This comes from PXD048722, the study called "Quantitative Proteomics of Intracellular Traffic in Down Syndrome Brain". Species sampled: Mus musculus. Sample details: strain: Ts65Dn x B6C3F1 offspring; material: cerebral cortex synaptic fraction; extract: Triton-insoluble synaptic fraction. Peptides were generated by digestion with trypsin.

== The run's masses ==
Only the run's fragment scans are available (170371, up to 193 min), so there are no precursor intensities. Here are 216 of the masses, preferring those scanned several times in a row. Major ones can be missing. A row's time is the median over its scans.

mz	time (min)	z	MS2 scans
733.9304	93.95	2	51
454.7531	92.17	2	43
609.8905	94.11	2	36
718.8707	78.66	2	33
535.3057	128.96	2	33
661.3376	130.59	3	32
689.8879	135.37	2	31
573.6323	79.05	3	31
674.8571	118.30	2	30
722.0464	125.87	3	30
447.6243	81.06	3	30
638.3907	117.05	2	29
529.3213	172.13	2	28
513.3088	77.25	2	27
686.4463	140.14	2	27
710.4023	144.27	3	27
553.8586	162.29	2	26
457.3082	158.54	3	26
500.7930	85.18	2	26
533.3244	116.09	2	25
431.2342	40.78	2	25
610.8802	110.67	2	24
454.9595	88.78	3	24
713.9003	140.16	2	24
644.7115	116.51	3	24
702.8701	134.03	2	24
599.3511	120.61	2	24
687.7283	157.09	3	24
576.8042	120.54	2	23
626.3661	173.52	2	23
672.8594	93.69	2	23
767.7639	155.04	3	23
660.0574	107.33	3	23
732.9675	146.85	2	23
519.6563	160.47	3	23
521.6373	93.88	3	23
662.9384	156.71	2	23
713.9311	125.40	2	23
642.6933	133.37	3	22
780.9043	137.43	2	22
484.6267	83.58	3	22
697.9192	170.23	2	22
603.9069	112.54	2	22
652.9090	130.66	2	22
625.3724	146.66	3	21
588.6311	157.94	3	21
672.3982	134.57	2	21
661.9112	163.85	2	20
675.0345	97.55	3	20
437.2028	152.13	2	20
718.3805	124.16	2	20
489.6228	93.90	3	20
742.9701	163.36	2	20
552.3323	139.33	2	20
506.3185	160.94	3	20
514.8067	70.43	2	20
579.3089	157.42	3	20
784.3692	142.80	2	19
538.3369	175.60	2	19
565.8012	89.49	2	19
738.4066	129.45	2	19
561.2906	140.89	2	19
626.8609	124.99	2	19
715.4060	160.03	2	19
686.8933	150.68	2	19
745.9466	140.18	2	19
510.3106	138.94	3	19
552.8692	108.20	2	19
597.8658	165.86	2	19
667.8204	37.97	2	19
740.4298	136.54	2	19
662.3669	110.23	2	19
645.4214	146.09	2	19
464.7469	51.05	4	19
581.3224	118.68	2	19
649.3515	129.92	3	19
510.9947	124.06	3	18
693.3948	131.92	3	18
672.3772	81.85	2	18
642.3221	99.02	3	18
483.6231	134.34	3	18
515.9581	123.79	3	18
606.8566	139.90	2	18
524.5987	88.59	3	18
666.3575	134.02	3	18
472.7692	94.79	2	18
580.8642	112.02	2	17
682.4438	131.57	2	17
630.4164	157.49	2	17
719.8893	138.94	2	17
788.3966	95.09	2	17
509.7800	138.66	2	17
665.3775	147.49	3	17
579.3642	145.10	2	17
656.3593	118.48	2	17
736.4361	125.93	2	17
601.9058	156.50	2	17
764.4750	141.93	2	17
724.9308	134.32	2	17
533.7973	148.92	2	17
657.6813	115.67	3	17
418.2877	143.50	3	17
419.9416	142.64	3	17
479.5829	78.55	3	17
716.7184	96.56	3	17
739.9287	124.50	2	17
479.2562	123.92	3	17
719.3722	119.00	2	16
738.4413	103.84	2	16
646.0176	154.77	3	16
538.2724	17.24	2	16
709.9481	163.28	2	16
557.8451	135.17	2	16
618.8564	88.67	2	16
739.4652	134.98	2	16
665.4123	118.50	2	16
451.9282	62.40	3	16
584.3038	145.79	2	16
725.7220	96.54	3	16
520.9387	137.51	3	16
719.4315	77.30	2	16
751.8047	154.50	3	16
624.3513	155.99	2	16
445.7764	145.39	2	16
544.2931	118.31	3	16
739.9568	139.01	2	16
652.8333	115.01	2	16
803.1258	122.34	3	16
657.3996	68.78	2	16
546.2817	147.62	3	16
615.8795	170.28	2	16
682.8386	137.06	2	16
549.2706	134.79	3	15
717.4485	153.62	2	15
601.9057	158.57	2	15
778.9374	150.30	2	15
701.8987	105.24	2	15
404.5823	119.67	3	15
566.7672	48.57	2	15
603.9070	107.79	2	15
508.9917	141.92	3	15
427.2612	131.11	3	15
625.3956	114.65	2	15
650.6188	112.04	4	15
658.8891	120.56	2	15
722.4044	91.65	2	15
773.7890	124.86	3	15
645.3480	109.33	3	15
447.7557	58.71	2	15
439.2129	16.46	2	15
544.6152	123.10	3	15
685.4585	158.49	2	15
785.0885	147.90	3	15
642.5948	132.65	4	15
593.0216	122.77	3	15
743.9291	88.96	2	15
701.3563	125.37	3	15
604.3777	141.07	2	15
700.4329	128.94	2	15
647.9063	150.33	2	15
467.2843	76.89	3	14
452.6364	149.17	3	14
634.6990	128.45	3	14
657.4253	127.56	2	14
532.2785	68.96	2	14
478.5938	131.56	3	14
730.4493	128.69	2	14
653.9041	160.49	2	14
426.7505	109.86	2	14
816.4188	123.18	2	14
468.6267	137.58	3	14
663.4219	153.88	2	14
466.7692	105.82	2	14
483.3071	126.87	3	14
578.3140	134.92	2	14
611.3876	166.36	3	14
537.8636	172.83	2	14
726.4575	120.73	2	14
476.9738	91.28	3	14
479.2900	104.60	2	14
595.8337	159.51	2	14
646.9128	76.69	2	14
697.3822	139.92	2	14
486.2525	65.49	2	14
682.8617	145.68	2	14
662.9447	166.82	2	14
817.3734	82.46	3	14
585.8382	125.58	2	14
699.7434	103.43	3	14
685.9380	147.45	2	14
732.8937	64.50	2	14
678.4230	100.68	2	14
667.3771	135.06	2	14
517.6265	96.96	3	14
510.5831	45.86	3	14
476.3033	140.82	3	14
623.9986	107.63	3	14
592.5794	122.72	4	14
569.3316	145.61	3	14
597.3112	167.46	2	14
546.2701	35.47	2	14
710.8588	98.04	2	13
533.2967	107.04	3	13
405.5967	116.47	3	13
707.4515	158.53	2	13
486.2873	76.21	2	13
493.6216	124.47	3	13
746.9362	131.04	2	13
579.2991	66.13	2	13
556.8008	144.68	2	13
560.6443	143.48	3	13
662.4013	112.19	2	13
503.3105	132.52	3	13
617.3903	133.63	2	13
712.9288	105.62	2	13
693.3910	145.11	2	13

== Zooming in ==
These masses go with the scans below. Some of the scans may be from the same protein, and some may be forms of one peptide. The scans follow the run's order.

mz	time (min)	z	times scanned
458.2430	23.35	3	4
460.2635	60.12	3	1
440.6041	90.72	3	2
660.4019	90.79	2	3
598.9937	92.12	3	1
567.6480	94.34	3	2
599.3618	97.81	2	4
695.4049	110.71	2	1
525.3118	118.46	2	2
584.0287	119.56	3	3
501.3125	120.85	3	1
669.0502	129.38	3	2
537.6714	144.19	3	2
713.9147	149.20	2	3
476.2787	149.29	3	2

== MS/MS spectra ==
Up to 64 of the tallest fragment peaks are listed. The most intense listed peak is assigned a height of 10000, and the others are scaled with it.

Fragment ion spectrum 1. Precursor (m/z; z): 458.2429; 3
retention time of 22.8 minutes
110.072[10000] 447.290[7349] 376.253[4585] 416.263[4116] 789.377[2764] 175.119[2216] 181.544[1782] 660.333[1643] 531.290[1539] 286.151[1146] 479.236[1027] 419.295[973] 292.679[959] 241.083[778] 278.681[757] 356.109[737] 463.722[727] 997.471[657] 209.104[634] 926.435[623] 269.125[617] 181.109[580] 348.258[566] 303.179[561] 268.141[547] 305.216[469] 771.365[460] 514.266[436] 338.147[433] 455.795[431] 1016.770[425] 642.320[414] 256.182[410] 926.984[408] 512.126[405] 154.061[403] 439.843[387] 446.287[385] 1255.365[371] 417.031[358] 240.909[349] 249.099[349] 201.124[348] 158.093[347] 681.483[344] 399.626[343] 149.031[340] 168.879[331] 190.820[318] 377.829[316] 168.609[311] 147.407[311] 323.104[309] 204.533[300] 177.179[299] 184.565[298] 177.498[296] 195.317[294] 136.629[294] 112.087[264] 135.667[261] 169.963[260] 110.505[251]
Sequences that fit:
* [+304.2071]-AAHEEDLQR | 99%
Source protein: Rootletin (Crocc, Q8CJ40)
Peak labels:
  110.072 immonium H
  112.087 immonium R-17
  158.093 y1-17
  175.119 y1
  181.109 internal AH-28
  209.104 internal AH
  286.151 y2-17
  292.679 b3^2
  303.179 y2
  305.216 cleaved tag
  338.147 internal AHE
  348.258 a1
  376.253 b1
  416.263 y3
  419.295 a2
  447.290 b2
  463.722 y7^2
  479.236 b6^2
  514.266 y4-17
  531.290 y4
  642.320 y5-18
  660.333 y5
  771.365 y6-18
  789.377 y6
  926.435 y7
  997.471 y8

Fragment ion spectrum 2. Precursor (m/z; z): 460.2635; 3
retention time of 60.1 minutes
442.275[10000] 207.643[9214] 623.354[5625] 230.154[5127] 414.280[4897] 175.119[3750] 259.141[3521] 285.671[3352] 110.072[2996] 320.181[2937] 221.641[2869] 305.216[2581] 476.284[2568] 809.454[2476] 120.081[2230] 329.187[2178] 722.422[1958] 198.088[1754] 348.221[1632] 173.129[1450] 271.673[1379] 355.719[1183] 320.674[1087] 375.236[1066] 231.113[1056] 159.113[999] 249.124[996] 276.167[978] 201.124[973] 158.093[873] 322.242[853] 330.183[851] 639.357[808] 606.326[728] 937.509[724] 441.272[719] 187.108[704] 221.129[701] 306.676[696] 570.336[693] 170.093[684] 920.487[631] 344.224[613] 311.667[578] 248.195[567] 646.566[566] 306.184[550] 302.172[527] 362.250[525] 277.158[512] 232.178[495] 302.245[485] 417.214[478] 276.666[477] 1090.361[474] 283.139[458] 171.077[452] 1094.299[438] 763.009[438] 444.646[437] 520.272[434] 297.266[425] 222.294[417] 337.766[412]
Sequences that fit:
* [+304.2071]-HQSVFTVTR | 99%
Source protein: Complement C1q subcomponent subunit C (C1qc, Q02105)
Peak labels:
  110.072 immonium H
  120.081 immonium F
  158.093 y1-17
  159.113 internal SV-28
  173.129 internal TV-28
  175.119 y1
  187.108 internal SV
  201.124 internal TV
  221.129 internal FT-28
  221.641 b1^2
  231.113 internal FT-18
  249.124 internal FT
  259.141 y2-17
  276.167 y2
  276.666 b2-18^2
  277.158 b2-17^2
  285.671 b2^2
  302.172 internal TVT
  305.216 cleaved tag
  320.181 b3-18^2
  320.674 b3-17^2
  329.187 b3^2
  375.236 y3
  414.280 a1
  442.275 b1
  476.284 y4
  570.336 b2
  606.326 y5-17
  623.354 y5
  639.357 b3-18
  722.422 y6
  809.454 y7
  920.487 y8-17
  937.509 y8

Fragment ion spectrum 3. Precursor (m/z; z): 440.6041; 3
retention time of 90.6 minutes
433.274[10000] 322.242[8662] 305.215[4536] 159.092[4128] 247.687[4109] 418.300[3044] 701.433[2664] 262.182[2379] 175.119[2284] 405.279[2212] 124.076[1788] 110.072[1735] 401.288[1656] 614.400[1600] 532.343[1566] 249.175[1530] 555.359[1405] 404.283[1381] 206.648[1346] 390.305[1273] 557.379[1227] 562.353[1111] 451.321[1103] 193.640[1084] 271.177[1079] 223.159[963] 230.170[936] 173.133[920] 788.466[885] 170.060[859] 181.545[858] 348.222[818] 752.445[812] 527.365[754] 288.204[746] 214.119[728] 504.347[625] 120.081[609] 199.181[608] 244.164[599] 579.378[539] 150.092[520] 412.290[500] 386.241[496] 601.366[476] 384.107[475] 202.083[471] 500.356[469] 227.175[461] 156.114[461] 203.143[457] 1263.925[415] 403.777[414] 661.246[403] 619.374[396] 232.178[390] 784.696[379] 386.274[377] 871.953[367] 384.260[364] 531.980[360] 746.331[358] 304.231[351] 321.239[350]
Sequences that fit:
* [+304.2071]-QVSSGGVLLR | 99%
Source protein: Complement C1q subcomponent subunit C (C1qc, Q02105)
Peak labels:
  175.119 y1
  202.083 internal SGG
  214.119 internal GGV
  271.177 y2-17
  288.204 y2
  305.215 cleaved tag
  384.260 y3-17
  401.288 y3
  405.279 a1
  433.274 b1
  500.356 y4
  504.347 a2
  532.343 b2
  557.379 y5
  601.366 b3-18
  614.400 y6
  619.374 b3
  701.433 y7
  788.466 y8

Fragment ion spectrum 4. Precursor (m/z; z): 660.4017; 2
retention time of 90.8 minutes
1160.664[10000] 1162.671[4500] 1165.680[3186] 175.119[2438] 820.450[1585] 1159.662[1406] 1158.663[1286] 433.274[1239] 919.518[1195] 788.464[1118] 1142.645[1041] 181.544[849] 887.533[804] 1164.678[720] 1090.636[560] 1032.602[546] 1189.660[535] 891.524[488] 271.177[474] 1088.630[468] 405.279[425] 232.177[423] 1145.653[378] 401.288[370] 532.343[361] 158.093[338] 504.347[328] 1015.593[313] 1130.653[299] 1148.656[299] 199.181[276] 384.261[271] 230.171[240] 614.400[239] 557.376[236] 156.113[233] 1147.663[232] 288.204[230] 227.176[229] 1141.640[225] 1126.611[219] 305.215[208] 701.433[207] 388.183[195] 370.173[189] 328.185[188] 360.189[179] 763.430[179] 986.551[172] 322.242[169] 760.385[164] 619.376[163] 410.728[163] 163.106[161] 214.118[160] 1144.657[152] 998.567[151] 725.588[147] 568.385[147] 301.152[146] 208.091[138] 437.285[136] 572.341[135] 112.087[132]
The same neutral mass as scan 3, at another charge and at about the same time. Shared peaks include scan 3's b3, y1, y2, y3, y5, y6, y7 and y8.
Sequences that fit:
* [+304.2071]-QVSSGGVLLR | 99%
Source protein: Complement C1q subcomponent subunit C (C1qc, Q02105)
Peak labels:
  112.087 immonium R-17
  158.093 y1-17
  175.119 y1
  214.118 internal GGV
  271.177 y2-17
  288.204 y2
  301.152 internal SGGV
  305.215 cleaved tag
  384.261 y3-17
  401.288 y3
  405.279 a1
  433.274 b1
  504.347 a2
  532.343 b2
  557.376 y5
  614.400 y6
  619.376 b3
  701.433 y7
  763.430 b5
  788.464 y8
  820.450 b6
  887.533 y9
  891.524 a7
  919.518 b7
  1032.602 b8

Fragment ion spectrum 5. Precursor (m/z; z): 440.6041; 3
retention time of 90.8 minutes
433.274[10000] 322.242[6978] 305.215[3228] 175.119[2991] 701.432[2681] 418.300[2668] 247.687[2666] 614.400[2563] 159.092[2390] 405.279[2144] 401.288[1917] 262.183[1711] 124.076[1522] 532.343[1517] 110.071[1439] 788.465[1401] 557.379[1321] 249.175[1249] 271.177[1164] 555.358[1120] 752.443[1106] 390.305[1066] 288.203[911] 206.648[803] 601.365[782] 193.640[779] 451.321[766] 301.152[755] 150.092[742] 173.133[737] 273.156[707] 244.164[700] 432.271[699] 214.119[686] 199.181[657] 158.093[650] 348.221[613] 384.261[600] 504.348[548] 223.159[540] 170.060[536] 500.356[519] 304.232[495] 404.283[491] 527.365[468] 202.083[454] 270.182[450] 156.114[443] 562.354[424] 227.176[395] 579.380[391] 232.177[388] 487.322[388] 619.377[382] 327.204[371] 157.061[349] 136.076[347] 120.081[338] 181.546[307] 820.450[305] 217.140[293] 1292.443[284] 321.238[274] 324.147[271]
The same precursor as scan 3 and at about the same time. Shared peaks include scan 3's y1, y2, y3, y4, y5, y6, y7 and y8.
Sequences that fit:
* [+304.2071]-QVSSGGVLLR | 99%
Source protein: Complement C1q subcomponent subunit C (C1qc, Q02105)
Peak labels:
  158.093 y1-17
  175.119 y1
  199.181 internal LL-28
  202.083 internal SGG
  214.119 internal GGV
  227.176 internal LL
  270.182 internal GVL
  271.177 y2-17
  288.203 y2
  301.152 internal SGGV
  305.215 cleaved tag
  327.204 internal GGVL
  384.261 y3-17
  401.288 y3
  405.279 a1
  433.274 b1
  500.356 y4
  504.348 a2
  532.343 b2
  557.379 y5
  601.365 b3-18
  614.400 y6
  619.377 b3
  701.432 y7
  788.465 y8
  820.450 b6

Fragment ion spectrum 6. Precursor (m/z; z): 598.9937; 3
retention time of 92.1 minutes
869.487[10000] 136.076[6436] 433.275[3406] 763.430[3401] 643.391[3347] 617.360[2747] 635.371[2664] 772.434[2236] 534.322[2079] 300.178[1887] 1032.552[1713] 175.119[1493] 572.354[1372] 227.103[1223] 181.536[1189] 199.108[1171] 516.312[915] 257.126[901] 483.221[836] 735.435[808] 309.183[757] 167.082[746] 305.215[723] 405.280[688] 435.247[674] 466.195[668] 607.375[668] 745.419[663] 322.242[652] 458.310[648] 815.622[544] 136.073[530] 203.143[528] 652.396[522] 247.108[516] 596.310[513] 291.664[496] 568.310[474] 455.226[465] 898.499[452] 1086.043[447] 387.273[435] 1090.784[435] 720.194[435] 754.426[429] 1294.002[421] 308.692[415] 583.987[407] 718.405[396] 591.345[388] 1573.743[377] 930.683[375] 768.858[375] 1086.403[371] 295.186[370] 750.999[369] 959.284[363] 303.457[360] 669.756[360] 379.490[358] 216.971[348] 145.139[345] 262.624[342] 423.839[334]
Sequences that fit:
* [+304.2071]-QTTQYPEANALVR | 99%
Source protein: Complement C1q subcomponent subunit C (C1qc, Q02105)
Peak labels:
  136.076 immonium Y
  175.119 y1
  199.108 internal PE-28
  227.103 internal PE
  257.126 internal ANA
  305.215 cleaved tag
  387.273 y3
  405.280 a1
  433.275 b1
  435.247 y8^2
  458.310 y4
  483.221 internal PEANA
  516.312 b2-18
  534.322 b2
  572.354 y5
  596.310 internal PEANAL
  607.375 a3
  617.360 b3-18
  635.371 b3
  643.391 y6
  735.435 a4
  745.419 b4-18
  754.426 y7-18
  763.430 b4
  772.434 y7
  869.487 y8
  1032.552 y9

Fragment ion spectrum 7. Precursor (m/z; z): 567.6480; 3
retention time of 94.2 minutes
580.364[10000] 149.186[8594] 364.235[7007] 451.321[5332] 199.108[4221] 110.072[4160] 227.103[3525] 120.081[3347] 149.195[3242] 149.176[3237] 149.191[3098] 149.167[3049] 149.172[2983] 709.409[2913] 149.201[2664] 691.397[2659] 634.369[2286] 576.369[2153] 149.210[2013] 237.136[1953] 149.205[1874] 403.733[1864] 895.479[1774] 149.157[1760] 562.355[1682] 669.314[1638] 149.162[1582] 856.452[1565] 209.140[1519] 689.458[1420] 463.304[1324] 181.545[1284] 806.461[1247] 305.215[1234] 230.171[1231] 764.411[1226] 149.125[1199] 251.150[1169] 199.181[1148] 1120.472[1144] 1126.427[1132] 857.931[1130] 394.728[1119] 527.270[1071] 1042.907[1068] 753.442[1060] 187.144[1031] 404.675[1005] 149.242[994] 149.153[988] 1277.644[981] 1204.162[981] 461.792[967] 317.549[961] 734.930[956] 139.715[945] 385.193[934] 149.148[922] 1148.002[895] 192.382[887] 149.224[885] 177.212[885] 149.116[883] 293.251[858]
Sequences that fit:
* ILHVNGFNPEEK[+304.2071] | 99%
Source protein: Guanine nucleotide-binding protein G(olf) subunit alpha (Gnal, Q8CGK7)
Peak labels:
  110.072 immonium H
  120.081 immonium F
  199.181 a2
  305.215 cleaved tag
  364.235 b3
  394.728 y4-18^2
  403.733 y4^2
  451.321 y1
  463.304 b4
  562.355 y2-18
  580.364 y2
  634.369 b6
  691.397 y3-18
  709.409 y3
  764.411 b7-17
  806.461 y4
  895.479 b8

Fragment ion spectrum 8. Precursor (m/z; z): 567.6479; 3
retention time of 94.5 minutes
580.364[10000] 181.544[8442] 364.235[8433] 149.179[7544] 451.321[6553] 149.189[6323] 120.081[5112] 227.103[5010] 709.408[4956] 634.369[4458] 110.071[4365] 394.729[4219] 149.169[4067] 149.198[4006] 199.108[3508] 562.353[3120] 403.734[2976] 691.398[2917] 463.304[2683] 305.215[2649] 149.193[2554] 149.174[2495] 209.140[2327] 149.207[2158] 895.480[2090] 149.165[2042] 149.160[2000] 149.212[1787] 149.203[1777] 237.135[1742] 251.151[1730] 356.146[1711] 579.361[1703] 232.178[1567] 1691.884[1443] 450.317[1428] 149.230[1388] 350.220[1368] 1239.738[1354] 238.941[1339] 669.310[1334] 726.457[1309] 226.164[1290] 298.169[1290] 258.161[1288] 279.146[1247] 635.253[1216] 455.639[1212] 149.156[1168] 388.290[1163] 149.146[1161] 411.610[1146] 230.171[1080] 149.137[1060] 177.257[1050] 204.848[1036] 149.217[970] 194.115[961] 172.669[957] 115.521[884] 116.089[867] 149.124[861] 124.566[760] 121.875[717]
Same precursor as scan 7 and at about the same time. Recurring here: that scan's b3, b4, b6, b8, y1, y2, y3 and y4^2.
Sequences that fit:
* ILHVNGFNPEEK[+304.2071] | 99%
Source protein: Guanine nucleotide-binding protein G(olf) subunit alpha (Gnal, Q8CGK7)
Peak labels:
  110.071 immonium H
  120.081 immonium F
  226.164 y1^2
  305.215 cleaved tag
  350.220 internal LHV
  356.146 internal PEE
  364.235 b3
  394.729 y4-18^2
  403.734 y4^2
  451.321 y1
  463.304 b4
  562.353 y2-18
  580.364 y2
  634.369 b6
  691.398 y3-18
  709.408 y3
  895.480 b8

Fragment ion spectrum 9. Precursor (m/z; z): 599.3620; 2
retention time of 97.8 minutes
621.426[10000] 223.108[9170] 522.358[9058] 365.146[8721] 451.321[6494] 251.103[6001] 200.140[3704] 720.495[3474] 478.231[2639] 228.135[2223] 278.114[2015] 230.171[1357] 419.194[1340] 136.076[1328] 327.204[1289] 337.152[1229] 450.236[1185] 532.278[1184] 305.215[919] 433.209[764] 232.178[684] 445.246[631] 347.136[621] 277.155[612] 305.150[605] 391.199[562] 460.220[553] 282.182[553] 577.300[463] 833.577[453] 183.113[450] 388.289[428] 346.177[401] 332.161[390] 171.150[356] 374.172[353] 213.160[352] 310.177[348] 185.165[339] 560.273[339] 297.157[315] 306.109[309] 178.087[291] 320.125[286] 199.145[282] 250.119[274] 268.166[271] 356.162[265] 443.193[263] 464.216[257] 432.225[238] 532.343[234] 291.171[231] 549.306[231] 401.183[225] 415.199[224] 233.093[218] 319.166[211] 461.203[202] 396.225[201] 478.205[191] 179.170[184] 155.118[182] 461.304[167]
Sequences that fit:
* SYNLVVAK[+304.2071] | 99%
Source protein: Band 4.1-like protein 2 (Epb41l2, O70318)
Peak labels:
  136.076 immonium Y
  171.150 internal VV-28
  185.165 internal LV-28
  199.145 internal VV
  200.140 internal NL-28
  213.160 internal LV
  223.108 a2
  228.135 internal NL
  233.093 b2-18
  250.119 internal YN-28
  251.103 b2
  278.114 internal YN
  305.215 cleaved tag
  327.204 internal NLV
  337.152 a3
  347.136 b3-18
  365.146 b3
  391.199 internal YNL
  450.236 a4
  451.321 y1
  460.220 b4-18
  461.203 b4-17
  478.231 b4
  522.358 y2
  549.306 a5
  560.273 b5-17
  577.300 b5
  621.426 y3
  720.495 y4
  833.577 y5

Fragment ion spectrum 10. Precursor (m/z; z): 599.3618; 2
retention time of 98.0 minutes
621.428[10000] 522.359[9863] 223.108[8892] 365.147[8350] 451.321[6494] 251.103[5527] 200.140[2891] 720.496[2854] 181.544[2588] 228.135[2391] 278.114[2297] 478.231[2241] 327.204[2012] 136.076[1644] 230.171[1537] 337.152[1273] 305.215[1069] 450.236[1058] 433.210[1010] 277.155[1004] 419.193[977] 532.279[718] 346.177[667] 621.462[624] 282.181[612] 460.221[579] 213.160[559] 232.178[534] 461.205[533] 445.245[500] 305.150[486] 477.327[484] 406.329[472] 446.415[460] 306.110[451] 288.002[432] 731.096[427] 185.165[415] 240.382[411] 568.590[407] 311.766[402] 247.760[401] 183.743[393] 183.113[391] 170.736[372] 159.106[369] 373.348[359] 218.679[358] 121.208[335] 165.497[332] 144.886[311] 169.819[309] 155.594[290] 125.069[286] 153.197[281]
The same precursor as scan 9 and at about the same time. Recurring here: scan 9's b2, b3, b4, y1, y2, y3 and y4.
Sequences that fit:
* SYNLVVAK[+304.2071] | 99%
Source protein: Band 4.1-like protein 2 (Epb41l2, O70318)
Peak labels:
  136.076 immonium Y
  185.165 internal LV-28
  200.140 internal NL-28
  213.160 internal LV
  223.108 a2
  228.135 internal NL
  251.103 b2
  278.114 internal YN
  305.215 cleaved tag
  327.204 internal NLV
  337.152 a3
  365.147 b3
  450.236 a4
  451.321 y1
  460.221 b4-18
  461.205 b4-17
  478.231 b4
  522.359 y2
  621.428 y3
  720.496 y4

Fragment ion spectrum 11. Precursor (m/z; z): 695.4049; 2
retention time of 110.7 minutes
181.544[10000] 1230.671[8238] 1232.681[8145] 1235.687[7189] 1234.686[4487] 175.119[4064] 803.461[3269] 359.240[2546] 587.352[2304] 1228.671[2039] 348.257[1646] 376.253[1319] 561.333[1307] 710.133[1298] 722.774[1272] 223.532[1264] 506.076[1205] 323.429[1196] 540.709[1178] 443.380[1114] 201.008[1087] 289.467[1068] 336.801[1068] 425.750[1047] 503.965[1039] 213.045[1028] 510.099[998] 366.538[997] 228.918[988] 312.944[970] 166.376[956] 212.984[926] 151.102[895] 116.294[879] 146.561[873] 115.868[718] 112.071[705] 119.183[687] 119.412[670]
Sequences that fit:
* [+304.2071]-AQGLEVELAR | 99%
Source protein: Rootletin (Crocc, Q8CJ40)
Peak labels:
  175.119 y1
  348.257 a1
  359.240 y3
  376.253 b1
  561.333 b3
  587.352 y5
  803.461 b5

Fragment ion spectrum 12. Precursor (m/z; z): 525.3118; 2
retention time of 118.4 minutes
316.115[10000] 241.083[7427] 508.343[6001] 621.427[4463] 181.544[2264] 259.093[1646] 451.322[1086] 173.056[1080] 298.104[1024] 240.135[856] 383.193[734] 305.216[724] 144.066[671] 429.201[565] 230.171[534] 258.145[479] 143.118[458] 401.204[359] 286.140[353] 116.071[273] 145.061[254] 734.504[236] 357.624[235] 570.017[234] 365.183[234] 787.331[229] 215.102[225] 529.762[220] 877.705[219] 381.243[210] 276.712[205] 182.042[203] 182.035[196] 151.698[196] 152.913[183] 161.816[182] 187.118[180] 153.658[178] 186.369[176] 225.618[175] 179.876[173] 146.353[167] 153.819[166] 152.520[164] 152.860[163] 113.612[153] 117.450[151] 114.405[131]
Sequences that fit:
* [+42.0106]-TDGILGK[+304.2071] | 50%
* [+42.0106]-TDGIIGK[+304.2071] | 50%
Leucine and isoleucine cannot be told apart here.
Source protein: Solute carrier family 4 member 11 (Slc4a11, A2AJN7) (or a close relative)
Peak labels under the best match:
  116.071 a1
  144.066 b1
  145.061 internal DG-28
  173.056 internal DG
  241.083 b2-18
  259.093 b2
  286.140 internal DGI
  298.104 b3-18
  305.216 cleaved tag
  316.115 b3
  401.204 a4
  429.201 b4
  451.322 y1
  508.343 y2
  621.427 y3
  734.504 y4

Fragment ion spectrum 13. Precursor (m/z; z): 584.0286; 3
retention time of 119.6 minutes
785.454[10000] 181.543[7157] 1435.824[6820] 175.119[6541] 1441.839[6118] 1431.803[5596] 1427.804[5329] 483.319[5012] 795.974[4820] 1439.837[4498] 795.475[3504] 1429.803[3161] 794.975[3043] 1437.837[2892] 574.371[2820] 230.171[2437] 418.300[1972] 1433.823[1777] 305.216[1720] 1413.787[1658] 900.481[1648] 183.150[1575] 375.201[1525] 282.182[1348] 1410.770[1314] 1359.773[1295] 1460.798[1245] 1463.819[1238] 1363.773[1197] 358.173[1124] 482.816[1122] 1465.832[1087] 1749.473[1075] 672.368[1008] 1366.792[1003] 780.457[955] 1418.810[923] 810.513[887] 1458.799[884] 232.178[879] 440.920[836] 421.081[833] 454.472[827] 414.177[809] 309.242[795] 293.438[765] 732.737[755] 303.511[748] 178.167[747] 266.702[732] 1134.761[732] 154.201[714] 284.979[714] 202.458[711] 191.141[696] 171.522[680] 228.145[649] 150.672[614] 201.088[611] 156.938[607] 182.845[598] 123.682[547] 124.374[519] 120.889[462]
Sequences that fit:
* [+304.2071]-LK[+304.2071]DLSPIAER | 99%
Source protein: Voltage-gated potassium channel subunit beta-1 (Kcnab1, P63143)
Peak labels:
  175.119 y1
  282.182 internal PIA
  305.216 cleaved tag
  358.173 y3-17
  375.201 y3
  418.300 b1
  483.319 b3^2
  574.371 b5-18^2
  672.368 y6
  785.454 y7
  900.481 y8

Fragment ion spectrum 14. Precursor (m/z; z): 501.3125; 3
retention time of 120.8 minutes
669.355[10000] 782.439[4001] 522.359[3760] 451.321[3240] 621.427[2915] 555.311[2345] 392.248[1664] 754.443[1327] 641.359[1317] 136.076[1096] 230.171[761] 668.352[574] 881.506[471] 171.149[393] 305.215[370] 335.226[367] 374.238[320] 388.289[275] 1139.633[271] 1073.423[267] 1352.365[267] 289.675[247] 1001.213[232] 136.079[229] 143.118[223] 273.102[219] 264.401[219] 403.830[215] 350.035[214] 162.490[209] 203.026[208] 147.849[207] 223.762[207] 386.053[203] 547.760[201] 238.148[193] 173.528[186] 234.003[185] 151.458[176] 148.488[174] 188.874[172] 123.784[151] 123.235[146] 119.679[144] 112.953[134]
Relative to scan 9, the neutral mass is about 304.21 Da heavier. Recurring here: that scan's y1, y2 and y3. Moved by the same mass: that scan's b2 to 555.311, b3 to 669.355, b4 to 782.439, b5 to 881.506.
Sequences that fit:
* [+304.2071]-SYNLVVAK[+304.2071] | 99%
Source protein: Band 4.1-like protein 2 (Epb41l2, O70318)
Peak labels:
  136.076 immonium Y
  305.215 cleaved tag
  392.248 b1
  451.321 y1
  522.359 y2
  555.311 b2
  621.427 y3
  641.359 a3
  669.355 b3
  754.443 a4
  782.439 b4
  881.506 b5

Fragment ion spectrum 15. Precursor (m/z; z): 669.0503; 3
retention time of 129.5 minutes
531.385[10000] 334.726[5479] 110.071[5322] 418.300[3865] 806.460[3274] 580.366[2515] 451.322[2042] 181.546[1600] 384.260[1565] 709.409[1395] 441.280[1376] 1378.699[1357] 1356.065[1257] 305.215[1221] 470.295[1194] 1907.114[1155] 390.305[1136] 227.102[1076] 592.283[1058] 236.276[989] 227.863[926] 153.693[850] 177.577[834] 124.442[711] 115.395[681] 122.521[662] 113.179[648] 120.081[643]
Compared with scan 7, the neutral mass is about 304.21 Da heavier. Recurring here: that scan's y1, y2, y3 and y4.
Sequences that fit:
* [+304.2071]-ILHVNGFNPEEK[+304.2071] | 99%
Source protein: Guanine nucleotide-binding protein G(olf) subunit alpha (Gnal, Q8CGK7)
Peak labels:
  110.071 immonium H
  120.081 immonium F
  227.102 internal PE
  305.215 cleaved tag
  334.726 b3^2
  384.260 b4^2
  390.305 a1
  418.300 b1
  441.280 b5^2
  451.322 y1
  531.385 b2
  580.366 y2
  709.409 y3
  806.460 y4

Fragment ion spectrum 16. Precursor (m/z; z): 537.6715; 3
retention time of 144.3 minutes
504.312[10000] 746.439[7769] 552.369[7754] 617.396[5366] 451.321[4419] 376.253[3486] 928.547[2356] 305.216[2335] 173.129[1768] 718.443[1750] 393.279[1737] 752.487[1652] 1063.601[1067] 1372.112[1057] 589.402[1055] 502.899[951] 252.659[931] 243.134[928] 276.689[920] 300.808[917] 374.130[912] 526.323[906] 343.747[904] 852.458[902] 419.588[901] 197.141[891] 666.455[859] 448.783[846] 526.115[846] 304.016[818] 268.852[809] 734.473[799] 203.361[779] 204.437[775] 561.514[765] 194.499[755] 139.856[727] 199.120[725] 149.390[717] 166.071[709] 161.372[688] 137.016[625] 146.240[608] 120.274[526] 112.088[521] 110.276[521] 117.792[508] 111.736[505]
Sequences that fit:
* [+304.2071]-AQLELSLTK[+304.2071] | 99%
Source protein: Rootletin (Crocc, Q8CJ40)
Peak labels:
  243.134 internal LE
  276.689 y2^2
  305.216 cleaved tag
  376.253 b1
  451.321 y1
  504.312 b2
  552.369 y2
  589.402 a3
  617.396 b3
  718.443 a4
  734.473 y4-18
  746.439 b4
  752.487 y4
  928.547 b6-18

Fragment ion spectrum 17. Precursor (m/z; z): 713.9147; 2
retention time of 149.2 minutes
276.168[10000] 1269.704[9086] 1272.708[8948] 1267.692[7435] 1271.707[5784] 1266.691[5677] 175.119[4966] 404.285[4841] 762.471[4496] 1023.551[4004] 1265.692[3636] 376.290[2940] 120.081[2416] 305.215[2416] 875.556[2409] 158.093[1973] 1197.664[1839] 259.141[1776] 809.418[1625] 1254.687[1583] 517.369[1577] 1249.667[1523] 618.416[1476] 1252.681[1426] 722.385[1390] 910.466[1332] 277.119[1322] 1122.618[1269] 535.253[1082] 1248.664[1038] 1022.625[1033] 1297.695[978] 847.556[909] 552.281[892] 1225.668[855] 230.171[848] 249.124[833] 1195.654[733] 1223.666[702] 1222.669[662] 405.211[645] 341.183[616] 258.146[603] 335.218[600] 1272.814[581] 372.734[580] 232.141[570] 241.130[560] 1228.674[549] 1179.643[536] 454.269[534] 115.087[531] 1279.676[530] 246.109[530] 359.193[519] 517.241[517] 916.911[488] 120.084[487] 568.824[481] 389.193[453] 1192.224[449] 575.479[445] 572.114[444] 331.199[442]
Sequences that fit:
* [+304.2071]-VLTSGIFETR | 99%
Source protein: Guanine nucleotide-binding protein G(olf) subunit alpha (Gnal, Q8CGK7)
Peak labels:
  120.081 immonium F
  158.093 y1-17
  175.119 y1
  246.109 internal TSG
  249.124 internal FE-28
  258.146 internal SGI
  259.141 y2-17
  276.168 y2
  277.119 internal FE
  305.215 cleaved tag
  359.193 internal LTSG
  376.290 a1
  404.285 b1
  405.211 y3
  517.369 b2
  535.253 y4-17
  552.281 y4
  618.416 b3
  722.385 y6
  762.471 b5
  809.418 y7
  847.556 a6
  875.556 b6
  910.466 y8
  1022.625 b7
  1023.551 y9

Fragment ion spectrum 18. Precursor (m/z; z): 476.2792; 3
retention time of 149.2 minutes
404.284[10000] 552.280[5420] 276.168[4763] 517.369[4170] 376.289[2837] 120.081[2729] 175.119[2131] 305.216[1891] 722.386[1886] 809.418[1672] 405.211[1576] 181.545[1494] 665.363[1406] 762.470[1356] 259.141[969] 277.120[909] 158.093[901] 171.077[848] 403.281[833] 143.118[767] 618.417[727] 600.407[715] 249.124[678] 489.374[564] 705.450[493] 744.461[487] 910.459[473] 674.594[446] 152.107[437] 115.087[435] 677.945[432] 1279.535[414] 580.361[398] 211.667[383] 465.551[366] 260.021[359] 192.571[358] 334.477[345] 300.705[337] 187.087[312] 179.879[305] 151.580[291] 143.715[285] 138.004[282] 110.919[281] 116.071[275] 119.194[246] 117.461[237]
Same neutral mass as scan 17, in a different charge state and at about the same time. Shared peaks include scan 17's b5, y1, y2, y3, y4, y6, y7 and y8.
Sequences that fit:
* [+304.2071]-VLTSGIFETR | 99%
Source protein: Guanine nucleotide-binding protein G(olf) subunit alpha (Gnal, Q8CGK7)
Peak labels:
  120.081 immonium F
  158.093 y1-17
  175.119 y1
  249.124 internal FE-28
  259.141 y2-17
  276.168 y2
  277.120 internal FE
  305.216 cleaved tag
  376.289 a1
  404.284 b1
  405.211 y3
  489.374 a2
  517.369 b2
  552.280 y4
  600.407 b3-18
  618.417 b3
  665.363 y5
  705.450 b4
  722.386 y6
  744.461 b5-18
  762.470 b5
  809.418 y7
  910.459 y8

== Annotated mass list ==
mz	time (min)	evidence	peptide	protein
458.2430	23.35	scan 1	[+304.2071]-AAHEEDLQR	Crocc
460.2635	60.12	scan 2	[+304.2071]-HQSVFTVTR	C1qc
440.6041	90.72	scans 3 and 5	[+304.2071]-QVSSGGVLLR	C1qc
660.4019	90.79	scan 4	[+304.2071]-QVSSGGVLLR	C1qc
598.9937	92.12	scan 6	[+304.2071]-QTTQYPEANALVR	C1qc
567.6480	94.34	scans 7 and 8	ILHVNGFNPEEK[+304.2071]	Gnal
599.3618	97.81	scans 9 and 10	SYNLVVAK[+304.2071]	Epb41l2
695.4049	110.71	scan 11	[+304.2071]-AQGLEVELAR	Crocc
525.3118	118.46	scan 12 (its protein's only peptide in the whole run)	[+42.0106]-TDGILGK[+304.2071] (I or L uncertain)	Slc4a11 (or a close relative) (rests on one peptide)
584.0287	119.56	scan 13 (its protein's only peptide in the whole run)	[+304.2071]-LK[+304.2071]DLSPIAER	Kcnab1 (rests on one peptide)
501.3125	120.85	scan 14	[+304.2071]-SYNLVVAK[+304.2071]	Epb41l2
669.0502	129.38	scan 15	[+304.2071]-ILHVNGFNPEEK[+304.2071]	Gnal
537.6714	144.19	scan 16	[+304.2071]-AQLELSLTK[+304.2071]	Crocc
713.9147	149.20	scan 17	[+304.2071]-VLTSGIFETR	Gnal
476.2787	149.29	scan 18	[+304.2071]-VLTSGIFETR	Gnal

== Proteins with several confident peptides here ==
- Scans 1, 11 and 16: 3 peptides of Rootletin (Crocc, Q8CJ40). These scans cover residues 719-727, 990-998 and 1413-1422 of its 2009 residues.
- Scans 2, 3, 4, 5 and 6: 3 peptides of Complement C1q subcomponent subunit C (C1qc, Q02105). These scans cover residues 119-140 and 202-211 of its 246 residues.
- Scans 7, 8, 15, 17 and 18: 2 peptides of Guanine nucleotide-binding protein G(olf) subunit alpha (Gnal, Q8CGK7). These scans cover residues 64-75 and 189-198 of its 381 residues.